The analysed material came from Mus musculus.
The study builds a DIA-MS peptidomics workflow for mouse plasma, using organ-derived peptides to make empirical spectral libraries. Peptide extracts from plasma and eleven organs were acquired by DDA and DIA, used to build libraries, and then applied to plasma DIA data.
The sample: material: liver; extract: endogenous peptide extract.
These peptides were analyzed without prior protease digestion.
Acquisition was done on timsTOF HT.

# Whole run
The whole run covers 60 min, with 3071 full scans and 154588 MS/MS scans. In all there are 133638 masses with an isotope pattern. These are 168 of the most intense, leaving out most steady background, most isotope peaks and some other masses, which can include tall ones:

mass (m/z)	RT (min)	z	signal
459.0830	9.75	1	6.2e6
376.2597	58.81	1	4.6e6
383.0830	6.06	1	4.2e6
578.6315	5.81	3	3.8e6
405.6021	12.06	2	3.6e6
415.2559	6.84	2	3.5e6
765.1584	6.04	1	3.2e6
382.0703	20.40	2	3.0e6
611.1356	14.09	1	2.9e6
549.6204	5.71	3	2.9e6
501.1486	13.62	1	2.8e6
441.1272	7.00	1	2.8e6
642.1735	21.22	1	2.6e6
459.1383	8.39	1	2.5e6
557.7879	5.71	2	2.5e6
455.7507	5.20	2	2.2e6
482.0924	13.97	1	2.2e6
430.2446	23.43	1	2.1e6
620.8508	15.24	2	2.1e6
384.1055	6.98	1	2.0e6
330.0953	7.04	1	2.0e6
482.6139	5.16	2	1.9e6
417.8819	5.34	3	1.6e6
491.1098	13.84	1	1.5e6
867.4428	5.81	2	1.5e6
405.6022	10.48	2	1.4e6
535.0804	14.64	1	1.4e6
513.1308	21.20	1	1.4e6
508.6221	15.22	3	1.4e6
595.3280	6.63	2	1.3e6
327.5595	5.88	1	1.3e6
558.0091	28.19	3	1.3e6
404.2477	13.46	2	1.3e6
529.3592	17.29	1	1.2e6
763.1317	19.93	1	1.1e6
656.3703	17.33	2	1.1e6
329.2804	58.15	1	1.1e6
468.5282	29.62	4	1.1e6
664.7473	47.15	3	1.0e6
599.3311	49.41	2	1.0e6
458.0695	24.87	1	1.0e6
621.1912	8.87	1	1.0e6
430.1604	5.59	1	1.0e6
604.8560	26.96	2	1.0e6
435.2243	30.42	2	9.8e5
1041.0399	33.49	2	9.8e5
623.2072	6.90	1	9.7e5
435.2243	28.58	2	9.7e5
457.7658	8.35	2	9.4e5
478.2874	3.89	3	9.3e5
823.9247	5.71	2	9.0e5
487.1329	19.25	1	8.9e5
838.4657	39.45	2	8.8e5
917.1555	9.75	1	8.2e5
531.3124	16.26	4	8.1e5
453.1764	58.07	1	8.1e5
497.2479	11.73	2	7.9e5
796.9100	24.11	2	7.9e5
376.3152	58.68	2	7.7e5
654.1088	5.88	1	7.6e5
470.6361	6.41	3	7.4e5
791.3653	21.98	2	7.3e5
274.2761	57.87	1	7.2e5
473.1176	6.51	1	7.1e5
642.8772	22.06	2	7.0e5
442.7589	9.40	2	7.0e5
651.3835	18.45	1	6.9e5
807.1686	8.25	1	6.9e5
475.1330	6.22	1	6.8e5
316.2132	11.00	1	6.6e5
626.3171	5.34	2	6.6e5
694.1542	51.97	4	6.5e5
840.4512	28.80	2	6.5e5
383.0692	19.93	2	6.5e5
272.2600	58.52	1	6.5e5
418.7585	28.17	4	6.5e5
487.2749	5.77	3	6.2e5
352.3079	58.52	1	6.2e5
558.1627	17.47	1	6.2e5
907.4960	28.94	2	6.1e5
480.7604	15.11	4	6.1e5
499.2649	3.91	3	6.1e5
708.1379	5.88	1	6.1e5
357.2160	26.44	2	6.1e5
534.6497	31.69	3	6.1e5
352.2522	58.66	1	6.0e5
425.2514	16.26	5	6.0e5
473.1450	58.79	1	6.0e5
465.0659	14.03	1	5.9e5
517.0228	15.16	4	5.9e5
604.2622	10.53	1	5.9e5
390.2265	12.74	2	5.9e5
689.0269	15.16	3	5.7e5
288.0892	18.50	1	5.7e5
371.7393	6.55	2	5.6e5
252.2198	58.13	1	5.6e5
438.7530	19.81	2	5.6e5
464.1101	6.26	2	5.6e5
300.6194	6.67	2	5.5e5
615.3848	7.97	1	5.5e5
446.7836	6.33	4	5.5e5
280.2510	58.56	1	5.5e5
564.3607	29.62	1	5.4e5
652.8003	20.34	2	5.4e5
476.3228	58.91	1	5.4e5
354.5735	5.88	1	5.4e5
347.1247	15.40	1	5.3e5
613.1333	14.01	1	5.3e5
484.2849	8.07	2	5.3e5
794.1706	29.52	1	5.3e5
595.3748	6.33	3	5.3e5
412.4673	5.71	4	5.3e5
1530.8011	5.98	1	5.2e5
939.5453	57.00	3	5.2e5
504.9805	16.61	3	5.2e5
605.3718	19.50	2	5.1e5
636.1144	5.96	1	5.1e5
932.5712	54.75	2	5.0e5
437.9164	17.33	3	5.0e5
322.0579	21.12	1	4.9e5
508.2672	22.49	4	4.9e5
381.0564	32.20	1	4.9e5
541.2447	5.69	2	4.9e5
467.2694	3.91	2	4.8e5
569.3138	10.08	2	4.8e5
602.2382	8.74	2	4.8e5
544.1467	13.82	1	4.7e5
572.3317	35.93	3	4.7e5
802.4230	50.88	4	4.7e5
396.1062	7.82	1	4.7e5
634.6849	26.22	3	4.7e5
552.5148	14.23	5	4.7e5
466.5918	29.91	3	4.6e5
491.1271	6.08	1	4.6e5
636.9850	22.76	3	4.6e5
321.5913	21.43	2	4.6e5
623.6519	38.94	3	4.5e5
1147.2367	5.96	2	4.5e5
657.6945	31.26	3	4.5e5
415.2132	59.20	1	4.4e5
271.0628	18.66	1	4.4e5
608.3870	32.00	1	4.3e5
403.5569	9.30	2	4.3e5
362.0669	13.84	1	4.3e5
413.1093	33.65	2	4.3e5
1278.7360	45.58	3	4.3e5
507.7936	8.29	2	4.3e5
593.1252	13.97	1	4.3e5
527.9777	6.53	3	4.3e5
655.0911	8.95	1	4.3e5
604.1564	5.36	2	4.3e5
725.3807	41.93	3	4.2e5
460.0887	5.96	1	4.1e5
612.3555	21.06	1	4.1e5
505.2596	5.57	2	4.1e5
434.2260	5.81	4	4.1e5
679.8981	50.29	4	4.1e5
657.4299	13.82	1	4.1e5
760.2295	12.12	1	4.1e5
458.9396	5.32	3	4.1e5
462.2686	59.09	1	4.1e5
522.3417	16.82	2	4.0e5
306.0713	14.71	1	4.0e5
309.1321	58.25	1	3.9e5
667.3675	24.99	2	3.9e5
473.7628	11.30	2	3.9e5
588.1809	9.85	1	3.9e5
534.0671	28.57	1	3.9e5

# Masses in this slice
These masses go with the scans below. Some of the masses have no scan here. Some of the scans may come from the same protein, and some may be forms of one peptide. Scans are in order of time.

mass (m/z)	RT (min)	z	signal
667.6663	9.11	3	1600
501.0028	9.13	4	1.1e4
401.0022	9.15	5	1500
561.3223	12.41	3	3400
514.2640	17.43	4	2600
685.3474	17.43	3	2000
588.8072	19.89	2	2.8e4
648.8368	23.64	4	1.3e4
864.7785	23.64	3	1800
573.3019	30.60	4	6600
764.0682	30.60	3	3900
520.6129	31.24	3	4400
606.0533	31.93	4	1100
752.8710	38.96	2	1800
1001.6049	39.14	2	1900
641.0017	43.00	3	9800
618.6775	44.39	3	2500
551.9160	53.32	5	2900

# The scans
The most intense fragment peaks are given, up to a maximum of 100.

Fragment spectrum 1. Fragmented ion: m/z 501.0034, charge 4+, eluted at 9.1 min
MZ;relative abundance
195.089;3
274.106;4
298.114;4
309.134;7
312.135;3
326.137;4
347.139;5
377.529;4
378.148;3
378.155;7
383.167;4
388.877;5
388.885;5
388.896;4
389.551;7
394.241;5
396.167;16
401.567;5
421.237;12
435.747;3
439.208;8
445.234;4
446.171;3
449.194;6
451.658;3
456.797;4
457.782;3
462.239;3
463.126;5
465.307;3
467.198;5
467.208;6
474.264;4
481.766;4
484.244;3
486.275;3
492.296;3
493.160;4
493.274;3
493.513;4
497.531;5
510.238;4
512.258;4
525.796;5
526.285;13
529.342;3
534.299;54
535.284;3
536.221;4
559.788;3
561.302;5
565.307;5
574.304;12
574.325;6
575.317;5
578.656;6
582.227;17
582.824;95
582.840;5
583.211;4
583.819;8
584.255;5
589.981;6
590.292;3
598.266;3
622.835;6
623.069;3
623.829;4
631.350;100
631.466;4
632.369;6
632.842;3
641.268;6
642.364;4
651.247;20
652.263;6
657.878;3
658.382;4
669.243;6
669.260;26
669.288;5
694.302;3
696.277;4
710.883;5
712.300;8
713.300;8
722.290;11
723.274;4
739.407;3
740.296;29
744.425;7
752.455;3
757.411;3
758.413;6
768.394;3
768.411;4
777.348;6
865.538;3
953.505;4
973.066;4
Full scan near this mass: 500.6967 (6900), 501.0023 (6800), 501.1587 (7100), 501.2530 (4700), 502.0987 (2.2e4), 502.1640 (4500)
Ranking:
1. HGNSADSAPPPGRHGQLFR: high, 99%
From: NLR family member X1 (Nlrx1, Q3TL44)
Peaks accounted for:
195.089: b2
274.106: int(SAD)
309.134: b3
378.155: b4-H2O
388.885: y10 3+
396.167: b4
421.237: y11 3+
439.208: a5
449.194: b5-H2O
467.198: b5
534.299: y9 2+
536.221: b12-NH3 2+
574.304: y10-NH3 2+
582.227: b6
582.824: y10 2+
622.835: y11-NH3 2+
631.350: y11 2+
641.268: a7
651.247: b7-H2O
669.260: b7
712.300: a8
722.290: b8-H2O
723.274: b8-NH3
740.296: b8
757.411: y6
953.505: y8-NH3

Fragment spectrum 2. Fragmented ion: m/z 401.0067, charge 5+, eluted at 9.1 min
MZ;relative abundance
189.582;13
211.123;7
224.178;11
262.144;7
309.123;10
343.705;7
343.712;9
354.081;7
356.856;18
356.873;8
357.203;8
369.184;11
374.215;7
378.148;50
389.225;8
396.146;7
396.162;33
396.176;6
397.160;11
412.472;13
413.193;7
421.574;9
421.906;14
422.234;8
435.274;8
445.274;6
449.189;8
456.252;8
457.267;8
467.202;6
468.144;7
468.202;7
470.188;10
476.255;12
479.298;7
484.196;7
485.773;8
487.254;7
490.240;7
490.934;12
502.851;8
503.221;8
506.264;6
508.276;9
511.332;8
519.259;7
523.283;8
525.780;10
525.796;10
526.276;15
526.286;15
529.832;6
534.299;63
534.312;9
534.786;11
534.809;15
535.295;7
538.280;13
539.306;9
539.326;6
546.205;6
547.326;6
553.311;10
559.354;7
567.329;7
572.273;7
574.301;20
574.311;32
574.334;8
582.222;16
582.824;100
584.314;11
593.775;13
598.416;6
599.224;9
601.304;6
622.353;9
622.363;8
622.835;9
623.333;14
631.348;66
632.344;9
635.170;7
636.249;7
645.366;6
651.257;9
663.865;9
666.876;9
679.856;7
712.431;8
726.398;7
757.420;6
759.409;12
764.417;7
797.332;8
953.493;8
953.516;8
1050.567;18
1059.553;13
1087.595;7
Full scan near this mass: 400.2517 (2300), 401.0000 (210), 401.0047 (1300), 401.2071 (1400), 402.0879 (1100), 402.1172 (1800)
The same neutral mass as scan 1, at another charge and at about the same time. Shared peaks include scan 1's b4, b5, b6, y6, y9 2+, y10 2+ and y11 2+.
Ranking:
1. HGNSADSAPPPGRHGQLFR: fairly high, 90%
From: NLR family member X1 (Nlrx1, Q3TL44)
Peaks accounted for:
189.582: b4-H2O 2+
378.148: b4-H2O
396.162: b4
435.274: y3
449.189: b5-H2O
457.267: y7 2+
467.202: b5
485.773: y8 2+
525.780: y9-NH3 2+
534.299: y9 2+
574.311: y10-NH3 2+
582.222: b6
582.824: y10 2+
622.835: y11-NH3 2+
631.348: y11 2+
651.257: b7-H2O
666.876: y12 2+
757.420: y6
953.516: y8-NH3
1050.567: y9-NH3

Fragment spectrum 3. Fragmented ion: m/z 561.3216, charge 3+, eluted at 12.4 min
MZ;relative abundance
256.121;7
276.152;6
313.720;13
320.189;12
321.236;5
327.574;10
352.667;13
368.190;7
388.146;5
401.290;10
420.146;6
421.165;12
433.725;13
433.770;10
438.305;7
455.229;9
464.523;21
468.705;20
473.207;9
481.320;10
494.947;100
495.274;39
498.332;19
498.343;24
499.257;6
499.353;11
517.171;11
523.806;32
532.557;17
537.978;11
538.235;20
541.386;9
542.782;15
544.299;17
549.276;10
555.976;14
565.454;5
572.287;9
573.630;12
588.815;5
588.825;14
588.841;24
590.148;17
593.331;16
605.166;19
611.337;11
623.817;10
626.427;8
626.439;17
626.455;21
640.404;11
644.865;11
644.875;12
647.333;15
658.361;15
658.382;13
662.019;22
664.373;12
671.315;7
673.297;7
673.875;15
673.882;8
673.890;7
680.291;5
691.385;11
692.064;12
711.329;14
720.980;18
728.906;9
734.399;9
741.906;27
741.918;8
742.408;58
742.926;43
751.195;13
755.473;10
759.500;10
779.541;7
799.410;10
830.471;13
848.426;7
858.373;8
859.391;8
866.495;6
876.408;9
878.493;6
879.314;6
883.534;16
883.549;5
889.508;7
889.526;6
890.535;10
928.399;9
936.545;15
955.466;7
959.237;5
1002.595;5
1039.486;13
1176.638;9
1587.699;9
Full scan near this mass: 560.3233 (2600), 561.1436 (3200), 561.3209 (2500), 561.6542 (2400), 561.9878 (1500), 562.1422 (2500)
Ranking:
1. AKHGIEYQEKPLLR: high, 99%
From: Acyl-CoA 6-desaturase (Fads2, Q9Z0R9)
Peaks accounted for:
313.720: y5 2+
401.290: y3
455.229: b8-H2O 2+
481.320: y4-NH3
498.343: y4
523.806: y8 2+
626.439: y5
644.865: y10 2+
664.373: y11-H2O 2+
741.906: y12 2+
755.473: y6
799.410: b7
866.495: y7-NH3
883.534: y7
1039.486: b9-NH3

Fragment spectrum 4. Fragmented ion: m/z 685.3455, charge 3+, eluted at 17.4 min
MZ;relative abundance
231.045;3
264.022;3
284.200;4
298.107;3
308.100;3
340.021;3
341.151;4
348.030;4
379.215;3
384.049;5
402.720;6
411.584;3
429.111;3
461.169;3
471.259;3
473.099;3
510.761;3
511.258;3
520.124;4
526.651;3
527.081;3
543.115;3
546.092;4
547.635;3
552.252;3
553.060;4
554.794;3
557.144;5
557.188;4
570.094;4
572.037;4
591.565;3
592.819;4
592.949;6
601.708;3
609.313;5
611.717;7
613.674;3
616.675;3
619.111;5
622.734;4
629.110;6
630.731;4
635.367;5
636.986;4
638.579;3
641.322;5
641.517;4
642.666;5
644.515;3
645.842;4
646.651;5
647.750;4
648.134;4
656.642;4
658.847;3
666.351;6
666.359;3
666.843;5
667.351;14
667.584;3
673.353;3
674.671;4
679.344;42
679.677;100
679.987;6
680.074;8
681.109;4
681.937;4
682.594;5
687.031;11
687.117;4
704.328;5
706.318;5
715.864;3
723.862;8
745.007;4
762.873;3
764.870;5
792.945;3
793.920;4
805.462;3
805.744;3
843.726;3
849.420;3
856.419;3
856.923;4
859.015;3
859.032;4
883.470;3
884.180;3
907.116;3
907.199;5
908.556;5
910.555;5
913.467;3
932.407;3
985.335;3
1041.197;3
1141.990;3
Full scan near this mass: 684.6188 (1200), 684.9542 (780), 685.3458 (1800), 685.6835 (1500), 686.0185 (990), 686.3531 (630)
Ranking:
1. QTIQHDPLTTDLRSSADR: fairly high, 90%
From: CXXC-type zinc finger protein 1 (Cxxc1, Q9CWW7)
Peaks accounted for:
402.720: y7 2+
471.259: b4
510.761: y9 2+
511.258: y9 2+ isotope
609.313: y11-NH3 2+
642.666: y17 3+
666.351: y12 2+
673.353: b12-H2O 2+
679.344: parent-H2O 3+
679.677: parent-NH3 3+
706.318: b6-NH3
723.862: y13 2+
856.419: y15 2+
856.923: y15 2+ isotope

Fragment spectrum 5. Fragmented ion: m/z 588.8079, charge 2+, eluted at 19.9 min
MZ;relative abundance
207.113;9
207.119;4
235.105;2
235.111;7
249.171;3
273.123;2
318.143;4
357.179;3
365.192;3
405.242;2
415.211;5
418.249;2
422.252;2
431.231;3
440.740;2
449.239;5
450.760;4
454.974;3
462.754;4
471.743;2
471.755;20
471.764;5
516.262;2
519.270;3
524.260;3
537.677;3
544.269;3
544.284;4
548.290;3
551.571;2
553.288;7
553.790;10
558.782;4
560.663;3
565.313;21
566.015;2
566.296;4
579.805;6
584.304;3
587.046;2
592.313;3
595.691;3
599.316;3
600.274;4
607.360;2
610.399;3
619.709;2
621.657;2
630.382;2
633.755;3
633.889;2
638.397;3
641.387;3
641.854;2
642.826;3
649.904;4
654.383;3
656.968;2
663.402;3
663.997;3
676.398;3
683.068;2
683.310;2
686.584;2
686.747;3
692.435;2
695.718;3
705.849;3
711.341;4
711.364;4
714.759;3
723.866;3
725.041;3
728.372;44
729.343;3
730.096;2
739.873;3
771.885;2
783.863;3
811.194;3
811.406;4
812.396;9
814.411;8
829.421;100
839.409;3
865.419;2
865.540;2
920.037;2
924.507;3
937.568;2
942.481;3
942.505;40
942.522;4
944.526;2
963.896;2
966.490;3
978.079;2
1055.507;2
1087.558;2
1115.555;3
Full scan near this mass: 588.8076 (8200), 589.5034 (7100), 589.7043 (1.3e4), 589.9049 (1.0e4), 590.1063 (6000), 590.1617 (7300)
Ranking:
1. AYLTYFRDK: high, 99%
From: Protein-L-isoaspartate O-methyltransferase domain-containing protein 1 (Pcmtd1, P59913)
Peaks accounted for:
207.113: a2
235.105: b2
415.211: y6 2+
431.231: b4-H2O
449.239: b4
462.754: y7-H2O 2+
471.755: y7 2+
544.284: y8-H2O 2+
553.288: y8 2+
565.313: y4
579.805: parent-H2O 2+
711.341: y5-NH3
728.372: y5
811.406: y6-H2O
812.396: y6-NH3
829.421: y6
942.505: y7
1087.558: y8-H2O

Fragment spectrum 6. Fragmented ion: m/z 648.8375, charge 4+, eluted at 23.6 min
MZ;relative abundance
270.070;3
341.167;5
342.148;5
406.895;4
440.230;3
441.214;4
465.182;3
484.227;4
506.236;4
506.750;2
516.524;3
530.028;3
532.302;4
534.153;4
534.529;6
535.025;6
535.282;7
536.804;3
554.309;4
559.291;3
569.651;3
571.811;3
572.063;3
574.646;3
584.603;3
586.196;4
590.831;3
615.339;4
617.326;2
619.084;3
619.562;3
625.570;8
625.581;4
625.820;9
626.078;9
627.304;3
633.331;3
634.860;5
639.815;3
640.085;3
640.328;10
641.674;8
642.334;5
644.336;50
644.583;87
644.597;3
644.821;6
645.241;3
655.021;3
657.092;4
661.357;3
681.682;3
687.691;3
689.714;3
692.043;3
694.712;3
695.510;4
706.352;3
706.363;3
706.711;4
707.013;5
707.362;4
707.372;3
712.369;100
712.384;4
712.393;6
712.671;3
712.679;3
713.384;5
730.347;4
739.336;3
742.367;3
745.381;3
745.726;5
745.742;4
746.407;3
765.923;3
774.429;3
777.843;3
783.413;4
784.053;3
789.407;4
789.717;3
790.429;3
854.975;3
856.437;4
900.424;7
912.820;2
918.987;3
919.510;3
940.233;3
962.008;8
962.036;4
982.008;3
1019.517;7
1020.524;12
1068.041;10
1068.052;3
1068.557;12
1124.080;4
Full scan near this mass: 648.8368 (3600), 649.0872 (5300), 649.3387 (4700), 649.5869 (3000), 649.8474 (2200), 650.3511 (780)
Ranking:
1. QVMVPDSEALRIPKQSHRIDTDG: fairly high, 90%
From: DnaJ homolog subfamily C member 11 (Dnajc11, Q5U458)
Peaks accounted for:
341.167: b3-H2O
342.148: b3-NH3
440.230: b4-H2O
441.214: b4-NH3
506.236: y9-NH3 2+
559.291: y20 4+
569.651: y15 3+
627.304: y11 2+
641.674: y17 3+
644.336: parent-H2O 4+
644.583: parent-NH3 4+
661.357: b12-H2O 2+
712.369: y19 3+
739.336: b7-H2O
745.381: y20 3+
774.429: b14-NH3 2+
900.424: y8
962.008: y17 2+
1019.517: y18 2+
1068.041: y19 2+

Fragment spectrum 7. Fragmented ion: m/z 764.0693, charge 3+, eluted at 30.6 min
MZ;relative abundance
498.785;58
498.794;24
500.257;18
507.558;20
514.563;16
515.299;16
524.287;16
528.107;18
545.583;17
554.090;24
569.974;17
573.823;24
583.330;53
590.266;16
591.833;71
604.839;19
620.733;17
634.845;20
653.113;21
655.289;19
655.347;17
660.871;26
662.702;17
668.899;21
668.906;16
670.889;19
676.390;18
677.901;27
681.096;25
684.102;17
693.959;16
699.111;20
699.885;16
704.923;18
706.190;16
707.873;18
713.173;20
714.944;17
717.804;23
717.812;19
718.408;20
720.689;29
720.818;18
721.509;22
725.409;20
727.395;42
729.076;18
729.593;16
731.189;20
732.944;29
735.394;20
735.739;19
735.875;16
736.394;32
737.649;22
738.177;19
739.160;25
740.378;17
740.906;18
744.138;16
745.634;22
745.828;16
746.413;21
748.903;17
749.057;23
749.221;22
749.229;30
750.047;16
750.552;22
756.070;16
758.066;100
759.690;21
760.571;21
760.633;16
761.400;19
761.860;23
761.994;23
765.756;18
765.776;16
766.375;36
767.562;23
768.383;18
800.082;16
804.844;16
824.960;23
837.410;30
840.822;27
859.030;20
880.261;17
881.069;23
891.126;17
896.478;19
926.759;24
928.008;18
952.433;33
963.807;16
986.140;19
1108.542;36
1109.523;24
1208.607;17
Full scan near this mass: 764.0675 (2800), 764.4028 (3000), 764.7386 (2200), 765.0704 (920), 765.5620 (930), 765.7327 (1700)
Ranking:
1. QRTNPKGTISVGVDATDLFDR: fairly high, 90%
From: DnaJ homolog subfamily C member 11 (Dnajc11, Q5U458)
Peaks accounted for:
498.785: b9 2+
500.257: b4
583.330: b11-NH3 2+
591.833: b11 2+
660.871: b13-H2O 2+
725.409: b6
727.395: b14 2+
758.066: parent-H2O 3+
766.375: y6
837.410: y7
952.433: y8
1108.542: y10

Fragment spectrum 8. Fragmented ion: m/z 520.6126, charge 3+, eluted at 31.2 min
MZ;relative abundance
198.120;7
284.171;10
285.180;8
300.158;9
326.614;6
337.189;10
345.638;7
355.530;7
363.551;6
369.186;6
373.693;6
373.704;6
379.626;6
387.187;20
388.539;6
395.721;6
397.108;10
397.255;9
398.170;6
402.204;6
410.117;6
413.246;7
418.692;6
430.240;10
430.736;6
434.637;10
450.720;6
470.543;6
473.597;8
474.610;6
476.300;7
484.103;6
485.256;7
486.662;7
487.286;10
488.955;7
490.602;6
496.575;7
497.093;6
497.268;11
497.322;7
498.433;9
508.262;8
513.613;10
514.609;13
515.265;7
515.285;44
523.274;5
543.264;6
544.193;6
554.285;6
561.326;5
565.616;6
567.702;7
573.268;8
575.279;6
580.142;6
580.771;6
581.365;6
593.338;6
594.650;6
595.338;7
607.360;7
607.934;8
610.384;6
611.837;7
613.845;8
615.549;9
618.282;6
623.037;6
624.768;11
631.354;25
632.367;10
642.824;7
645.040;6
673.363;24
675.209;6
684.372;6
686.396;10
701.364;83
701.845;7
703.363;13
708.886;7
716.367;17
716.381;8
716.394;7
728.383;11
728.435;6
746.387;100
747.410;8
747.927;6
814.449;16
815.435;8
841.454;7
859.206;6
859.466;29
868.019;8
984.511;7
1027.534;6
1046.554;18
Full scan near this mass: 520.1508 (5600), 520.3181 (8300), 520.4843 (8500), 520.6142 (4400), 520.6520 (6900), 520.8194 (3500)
Ranking:
1. KSGELWLDAYLHK: high, 99%
From: Acyl-CoA 6-desaturase (Fads2, Q9Z0R9)
Peaks accounted for:
198.120: b2-H2O
284.171: y2
300.158: int(GEL)
373.693: y6 2+
387.187: int(SGEL)
397.255: y3
402.204: b4
430.240: y7 2+
487.286: a5
497.268: b5-H2O
514.609: parent-H2O 3+
515.285: b5
523.274: y8 2+
631.354: y5
673.363: a6
701.364: b6
716.367: y12 2+
728.383: y6-H2O
746.387: y6
814.449: b7
841.454: y7-H2O
859.466: y7
1027.534: y8-H2O

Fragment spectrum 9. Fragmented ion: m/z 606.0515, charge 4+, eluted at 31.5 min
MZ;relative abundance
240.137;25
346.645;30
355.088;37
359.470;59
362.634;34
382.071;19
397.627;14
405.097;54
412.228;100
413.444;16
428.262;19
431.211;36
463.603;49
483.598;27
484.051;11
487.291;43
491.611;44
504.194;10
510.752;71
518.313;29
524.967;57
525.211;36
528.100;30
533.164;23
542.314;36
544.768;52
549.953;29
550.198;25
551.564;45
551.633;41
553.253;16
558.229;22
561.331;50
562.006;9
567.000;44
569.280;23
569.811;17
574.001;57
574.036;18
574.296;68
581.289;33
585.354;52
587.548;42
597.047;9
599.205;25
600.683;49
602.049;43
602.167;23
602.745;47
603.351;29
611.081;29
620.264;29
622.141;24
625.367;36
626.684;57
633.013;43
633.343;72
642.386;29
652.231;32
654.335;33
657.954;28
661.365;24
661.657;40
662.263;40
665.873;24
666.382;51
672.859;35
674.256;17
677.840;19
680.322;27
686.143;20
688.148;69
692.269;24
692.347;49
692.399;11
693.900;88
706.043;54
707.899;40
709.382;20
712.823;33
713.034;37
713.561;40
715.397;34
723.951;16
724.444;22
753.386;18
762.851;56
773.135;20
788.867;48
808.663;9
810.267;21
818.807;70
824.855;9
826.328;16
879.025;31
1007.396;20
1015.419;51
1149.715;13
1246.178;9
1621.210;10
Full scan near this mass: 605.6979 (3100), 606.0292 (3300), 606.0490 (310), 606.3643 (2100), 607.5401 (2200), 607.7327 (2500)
Ranking:
1. FWPTSLINLRVSWETDDIND: low, 60%
2. anything else: low, 40%
From: Potassium-transporting ATPase alpha chain 2 (Atp12a, Q9Z1W8), if the peptide is right
Peaks accounted for:
431.211: b3
569.280: y19 4+
674.256: y6-H2O
692.269: y6
707.899: b12 2+
788.867: y13 2+
1007.396: y8

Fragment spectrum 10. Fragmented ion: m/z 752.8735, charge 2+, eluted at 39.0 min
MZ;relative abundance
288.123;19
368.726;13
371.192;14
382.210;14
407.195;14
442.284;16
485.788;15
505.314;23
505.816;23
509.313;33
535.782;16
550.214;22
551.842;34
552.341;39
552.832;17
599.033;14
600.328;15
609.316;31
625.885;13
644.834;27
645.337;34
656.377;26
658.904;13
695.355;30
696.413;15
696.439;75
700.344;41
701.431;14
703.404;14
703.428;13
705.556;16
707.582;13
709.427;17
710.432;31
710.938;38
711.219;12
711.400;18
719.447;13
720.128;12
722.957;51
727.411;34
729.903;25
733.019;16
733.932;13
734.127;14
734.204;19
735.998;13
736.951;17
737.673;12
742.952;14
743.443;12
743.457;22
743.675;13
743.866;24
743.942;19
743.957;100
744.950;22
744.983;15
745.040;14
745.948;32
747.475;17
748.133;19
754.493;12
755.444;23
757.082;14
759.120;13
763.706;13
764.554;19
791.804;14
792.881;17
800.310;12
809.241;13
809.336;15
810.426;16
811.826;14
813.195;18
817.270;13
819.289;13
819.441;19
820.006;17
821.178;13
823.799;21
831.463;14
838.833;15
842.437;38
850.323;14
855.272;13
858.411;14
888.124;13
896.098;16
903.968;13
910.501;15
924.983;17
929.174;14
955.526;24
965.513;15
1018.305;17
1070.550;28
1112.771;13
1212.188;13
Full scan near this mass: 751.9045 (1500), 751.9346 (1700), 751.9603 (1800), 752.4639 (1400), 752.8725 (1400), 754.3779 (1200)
Ranking:
1. DTAFDLDAFKKFS: high, 99%
From: 2-oxoglutarate dehydrogenase complex component E1 (Ogdh, Q60597)
Peaks accounted for:
288.123: b3
509.313: y4
535.782: y9 2+
550.214: b5
609.316: y10 2+
644.834: y11 2+
645.337: y11 2+ isotope
656.377: y5
695.355: y12 2+
700.344: b12 2+
727.411: y6
743.866: parent-H2O 2+
842.437: y7
955.526: y8
1070.550: y9

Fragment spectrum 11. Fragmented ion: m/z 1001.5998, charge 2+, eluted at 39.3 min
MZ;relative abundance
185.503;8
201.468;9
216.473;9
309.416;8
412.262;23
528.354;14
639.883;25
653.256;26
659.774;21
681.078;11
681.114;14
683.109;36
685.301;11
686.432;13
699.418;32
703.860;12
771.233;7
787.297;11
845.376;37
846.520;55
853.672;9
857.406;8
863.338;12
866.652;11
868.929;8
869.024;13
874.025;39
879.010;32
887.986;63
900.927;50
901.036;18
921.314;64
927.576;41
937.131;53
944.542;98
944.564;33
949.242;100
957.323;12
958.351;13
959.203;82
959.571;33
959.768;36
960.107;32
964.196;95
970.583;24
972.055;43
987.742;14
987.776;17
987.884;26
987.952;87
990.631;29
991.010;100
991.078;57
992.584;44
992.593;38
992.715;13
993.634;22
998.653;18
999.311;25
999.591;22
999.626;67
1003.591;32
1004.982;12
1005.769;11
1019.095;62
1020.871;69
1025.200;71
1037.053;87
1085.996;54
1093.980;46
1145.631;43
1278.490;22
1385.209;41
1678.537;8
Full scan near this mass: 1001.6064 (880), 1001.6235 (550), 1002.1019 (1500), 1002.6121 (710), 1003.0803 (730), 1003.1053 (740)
Ranking: none found

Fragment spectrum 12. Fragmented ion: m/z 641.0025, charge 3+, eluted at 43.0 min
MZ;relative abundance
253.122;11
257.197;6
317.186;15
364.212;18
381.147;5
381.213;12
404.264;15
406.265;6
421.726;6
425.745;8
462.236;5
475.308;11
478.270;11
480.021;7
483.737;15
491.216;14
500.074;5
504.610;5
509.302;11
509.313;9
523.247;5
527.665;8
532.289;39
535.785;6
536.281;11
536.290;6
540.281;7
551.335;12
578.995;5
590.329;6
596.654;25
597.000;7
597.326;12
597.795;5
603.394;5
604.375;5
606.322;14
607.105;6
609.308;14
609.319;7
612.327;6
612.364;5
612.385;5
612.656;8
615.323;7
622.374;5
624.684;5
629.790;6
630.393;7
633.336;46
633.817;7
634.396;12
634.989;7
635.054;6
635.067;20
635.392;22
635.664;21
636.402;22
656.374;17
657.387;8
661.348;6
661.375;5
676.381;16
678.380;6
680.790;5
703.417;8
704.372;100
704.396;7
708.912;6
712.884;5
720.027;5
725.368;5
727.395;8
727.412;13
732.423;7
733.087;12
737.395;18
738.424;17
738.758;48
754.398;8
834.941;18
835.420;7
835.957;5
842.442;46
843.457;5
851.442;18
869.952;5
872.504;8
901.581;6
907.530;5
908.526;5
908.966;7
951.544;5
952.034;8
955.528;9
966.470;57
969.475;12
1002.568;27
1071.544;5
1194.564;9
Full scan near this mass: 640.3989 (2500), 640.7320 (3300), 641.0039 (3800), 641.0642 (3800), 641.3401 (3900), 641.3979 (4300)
Against scan 10, this peptide measures about 416.25 Da heavier. Recurring here: scan 10's y4, y5, y6, y7, y8, y9 2+ and y10 2+. Moved by the same mass: scan 10's b3 to 704.372 (b6 here), b5 to 966.470 (b8 here).
Ranking:
1. RFLDTAFDLDAFKKFS: high, 99%
From: 2-oxoglutarate dehydrogenase complex component E1 (Ogdh, Q60597)
Peaks accounted for:
253.122: y2
257.197: int(KK)
364.212: y6 2+
381.213: y3
404.264: int(FKK)
421.726: y7 2+
462.236: int(DAFK)
475.308: int(AFKK)
478.270: y8 2+
483.737: b8 2+
491.216: int(FDLD)
509.313: y4
532.289: b4
535.785: y9 2+
536.290: y9 2+ isotope
540.281: b9 2+
551.335: int(FKKF)
597.795: b10 2+
609.319: y10 2+
615.323: b5-H2O
633.336: b5
634.989: parent-H2O 3+
656.374: y5
676.381: a6
704.372: b6
727.412: y6
834.941: b14 2+
842.442: y7
851.442: b7
955.528: y8
966.470: b8
1194.564: b10

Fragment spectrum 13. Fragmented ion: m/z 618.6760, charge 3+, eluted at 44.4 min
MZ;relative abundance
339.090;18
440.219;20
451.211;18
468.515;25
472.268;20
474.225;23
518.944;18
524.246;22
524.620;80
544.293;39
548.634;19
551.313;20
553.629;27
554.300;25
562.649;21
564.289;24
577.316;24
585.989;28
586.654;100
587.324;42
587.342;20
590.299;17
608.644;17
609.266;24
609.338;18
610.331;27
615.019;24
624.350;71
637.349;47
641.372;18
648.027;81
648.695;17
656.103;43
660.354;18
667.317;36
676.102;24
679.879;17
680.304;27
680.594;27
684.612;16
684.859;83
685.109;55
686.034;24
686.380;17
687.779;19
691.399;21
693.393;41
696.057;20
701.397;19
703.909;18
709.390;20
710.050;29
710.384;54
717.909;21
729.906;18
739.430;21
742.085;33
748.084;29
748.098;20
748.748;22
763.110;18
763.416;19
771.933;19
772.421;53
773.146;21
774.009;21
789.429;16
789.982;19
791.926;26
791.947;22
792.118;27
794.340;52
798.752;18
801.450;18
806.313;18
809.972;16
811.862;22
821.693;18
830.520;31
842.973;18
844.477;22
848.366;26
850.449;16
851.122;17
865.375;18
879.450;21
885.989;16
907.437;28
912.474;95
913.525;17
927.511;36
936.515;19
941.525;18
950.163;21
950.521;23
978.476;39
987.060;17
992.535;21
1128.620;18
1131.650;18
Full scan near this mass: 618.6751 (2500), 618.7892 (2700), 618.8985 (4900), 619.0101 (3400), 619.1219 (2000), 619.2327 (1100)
Ranking:
1. WLSSVIPGTLYIASIFS: low, 45%
2. anything else: low, 55%
From: Olfactory receptor (Or14j10, Q923Q6), if the peptide is right
Peaks accounted for:
474.225: b4
637.349: y6
686.380: b6
927.511: parent 2+
941.525: b9

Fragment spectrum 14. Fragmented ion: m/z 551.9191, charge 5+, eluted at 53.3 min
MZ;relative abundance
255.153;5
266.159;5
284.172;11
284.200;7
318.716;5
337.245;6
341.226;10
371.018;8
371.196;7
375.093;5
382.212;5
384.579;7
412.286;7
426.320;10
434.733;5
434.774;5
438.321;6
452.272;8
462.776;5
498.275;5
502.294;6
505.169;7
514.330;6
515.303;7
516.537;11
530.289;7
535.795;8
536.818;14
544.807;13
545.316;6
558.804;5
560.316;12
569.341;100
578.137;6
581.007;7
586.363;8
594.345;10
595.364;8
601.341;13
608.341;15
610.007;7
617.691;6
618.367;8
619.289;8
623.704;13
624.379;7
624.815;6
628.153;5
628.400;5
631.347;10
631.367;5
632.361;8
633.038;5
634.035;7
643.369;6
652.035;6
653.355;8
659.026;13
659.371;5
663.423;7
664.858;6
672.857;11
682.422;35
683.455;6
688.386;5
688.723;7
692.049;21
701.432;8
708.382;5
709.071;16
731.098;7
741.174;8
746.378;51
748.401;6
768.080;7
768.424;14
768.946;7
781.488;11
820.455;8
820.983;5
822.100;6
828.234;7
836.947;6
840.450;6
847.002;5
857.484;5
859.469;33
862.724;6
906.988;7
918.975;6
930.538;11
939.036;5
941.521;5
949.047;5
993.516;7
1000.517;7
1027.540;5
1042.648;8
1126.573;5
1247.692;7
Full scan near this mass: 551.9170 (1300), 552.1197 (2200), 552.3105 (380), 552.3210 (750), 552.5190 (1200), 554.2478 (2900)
Compared with scan 8, the neutral mass is about 1195.74 Da heavier. Shared peaks include scan 8's y2, y5, y6 and y7.
Ranking:
1. RALIDIVSSLKKSGELWLDAYLHK: high, 99%
From: Acyl-CoA 6-desaturase (Fads2, Q9Z0R9)
Peaks accounted for:
266.159: y2-H2O
284.172: y2
341.226: b3
434.774: b8 2+
560.316: y4
569.341: b5
631.347: y5
633.038: b17 3+
659.026: y17 3+
672.857: y11 2+
682.422: b6
692.049: y18 3+
709.071: b19 3+
746.378: y6
768.080: y20 3+
781.488: b7
847.002: b16-H2O 2+
859.469: y7
949.047: b17 2+
1027.540: y8-H2O

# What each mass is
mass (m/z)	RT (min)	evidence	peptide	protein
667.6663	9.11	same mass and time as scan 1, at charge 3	HGNSADSAPPPGRHGQLFR	Nlrx1
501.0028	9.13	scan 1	HGNSADSAPPPGRHGQLFR	Nlrx1
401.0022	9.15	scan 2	HGNSADSAPPPGRHGQLFR	Nlrx1
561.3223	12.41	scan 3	AKHGIEYQEKPLLR	Fads2
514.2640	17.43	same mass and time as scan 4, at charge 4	QTIQHDPLTTDLRSSADR	Cxxc1
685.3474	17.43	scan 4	QTIQHDPLTTDLRSSADR	Cxxc1
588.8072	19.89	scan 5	AYLTYFRDK	Pcmtd1
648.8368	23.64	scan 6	QVMVPDSEALRIPKQSHRIDTDG	Dnajc11
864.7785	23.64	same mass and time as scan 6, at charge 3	QVMVPDSEALRIPKQSHRIDTDG	Dnajc11
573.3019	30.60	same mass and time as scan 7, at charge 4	QRTNPKGTISVGVDATDLFDR	Dnajc11
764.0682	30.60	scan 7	QRTNPKGTISVGVDATDLFDR	Dnajc11
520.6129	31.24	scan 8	KSGELWLDAYLHK	Fads2
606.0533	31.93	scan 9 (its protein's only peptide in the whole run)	FWPTSLINLRVSWETDDIND (uncertain)	Atp12a, if the peptide is right (rests on one peptide)
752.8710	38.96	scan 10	DTAFDLDAFKKFS	Ogdh
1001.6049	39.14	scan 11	unlabelled	-
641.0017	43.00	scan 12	RFLDTAFDLDAFKKFS	Ogdh
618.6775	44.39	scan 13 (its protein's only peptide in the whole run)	WLSSVIPGTLYIASIFS (only a guess)	Or14j10, if the peptide is right (rests on one peptide)
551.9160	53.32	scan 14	RALIDIVSSLKKSGELWLDAYLHK	Fads2

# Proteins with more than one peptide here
- Scans 3, 8 and 14: 3 peptides of Acyl-CoA 6-desaturase (Fads2, Q9Z0R9). These scans cover residues 408-444 of its 444 residues.
- Scans 6 and 7: 2 peptides of DnaJ homolog subfamily C member 11 (Dnajc11, Q5U458). These scans cover residues 121-141 and 537-559 of its 559 residues.
- Scans 10 and 12: 2 peptides of 2-oxoglutarate dehydrogenase complex component E1 (Ogdh, Q60597). These scans cover residues 1008-1023 of its 1023 residues.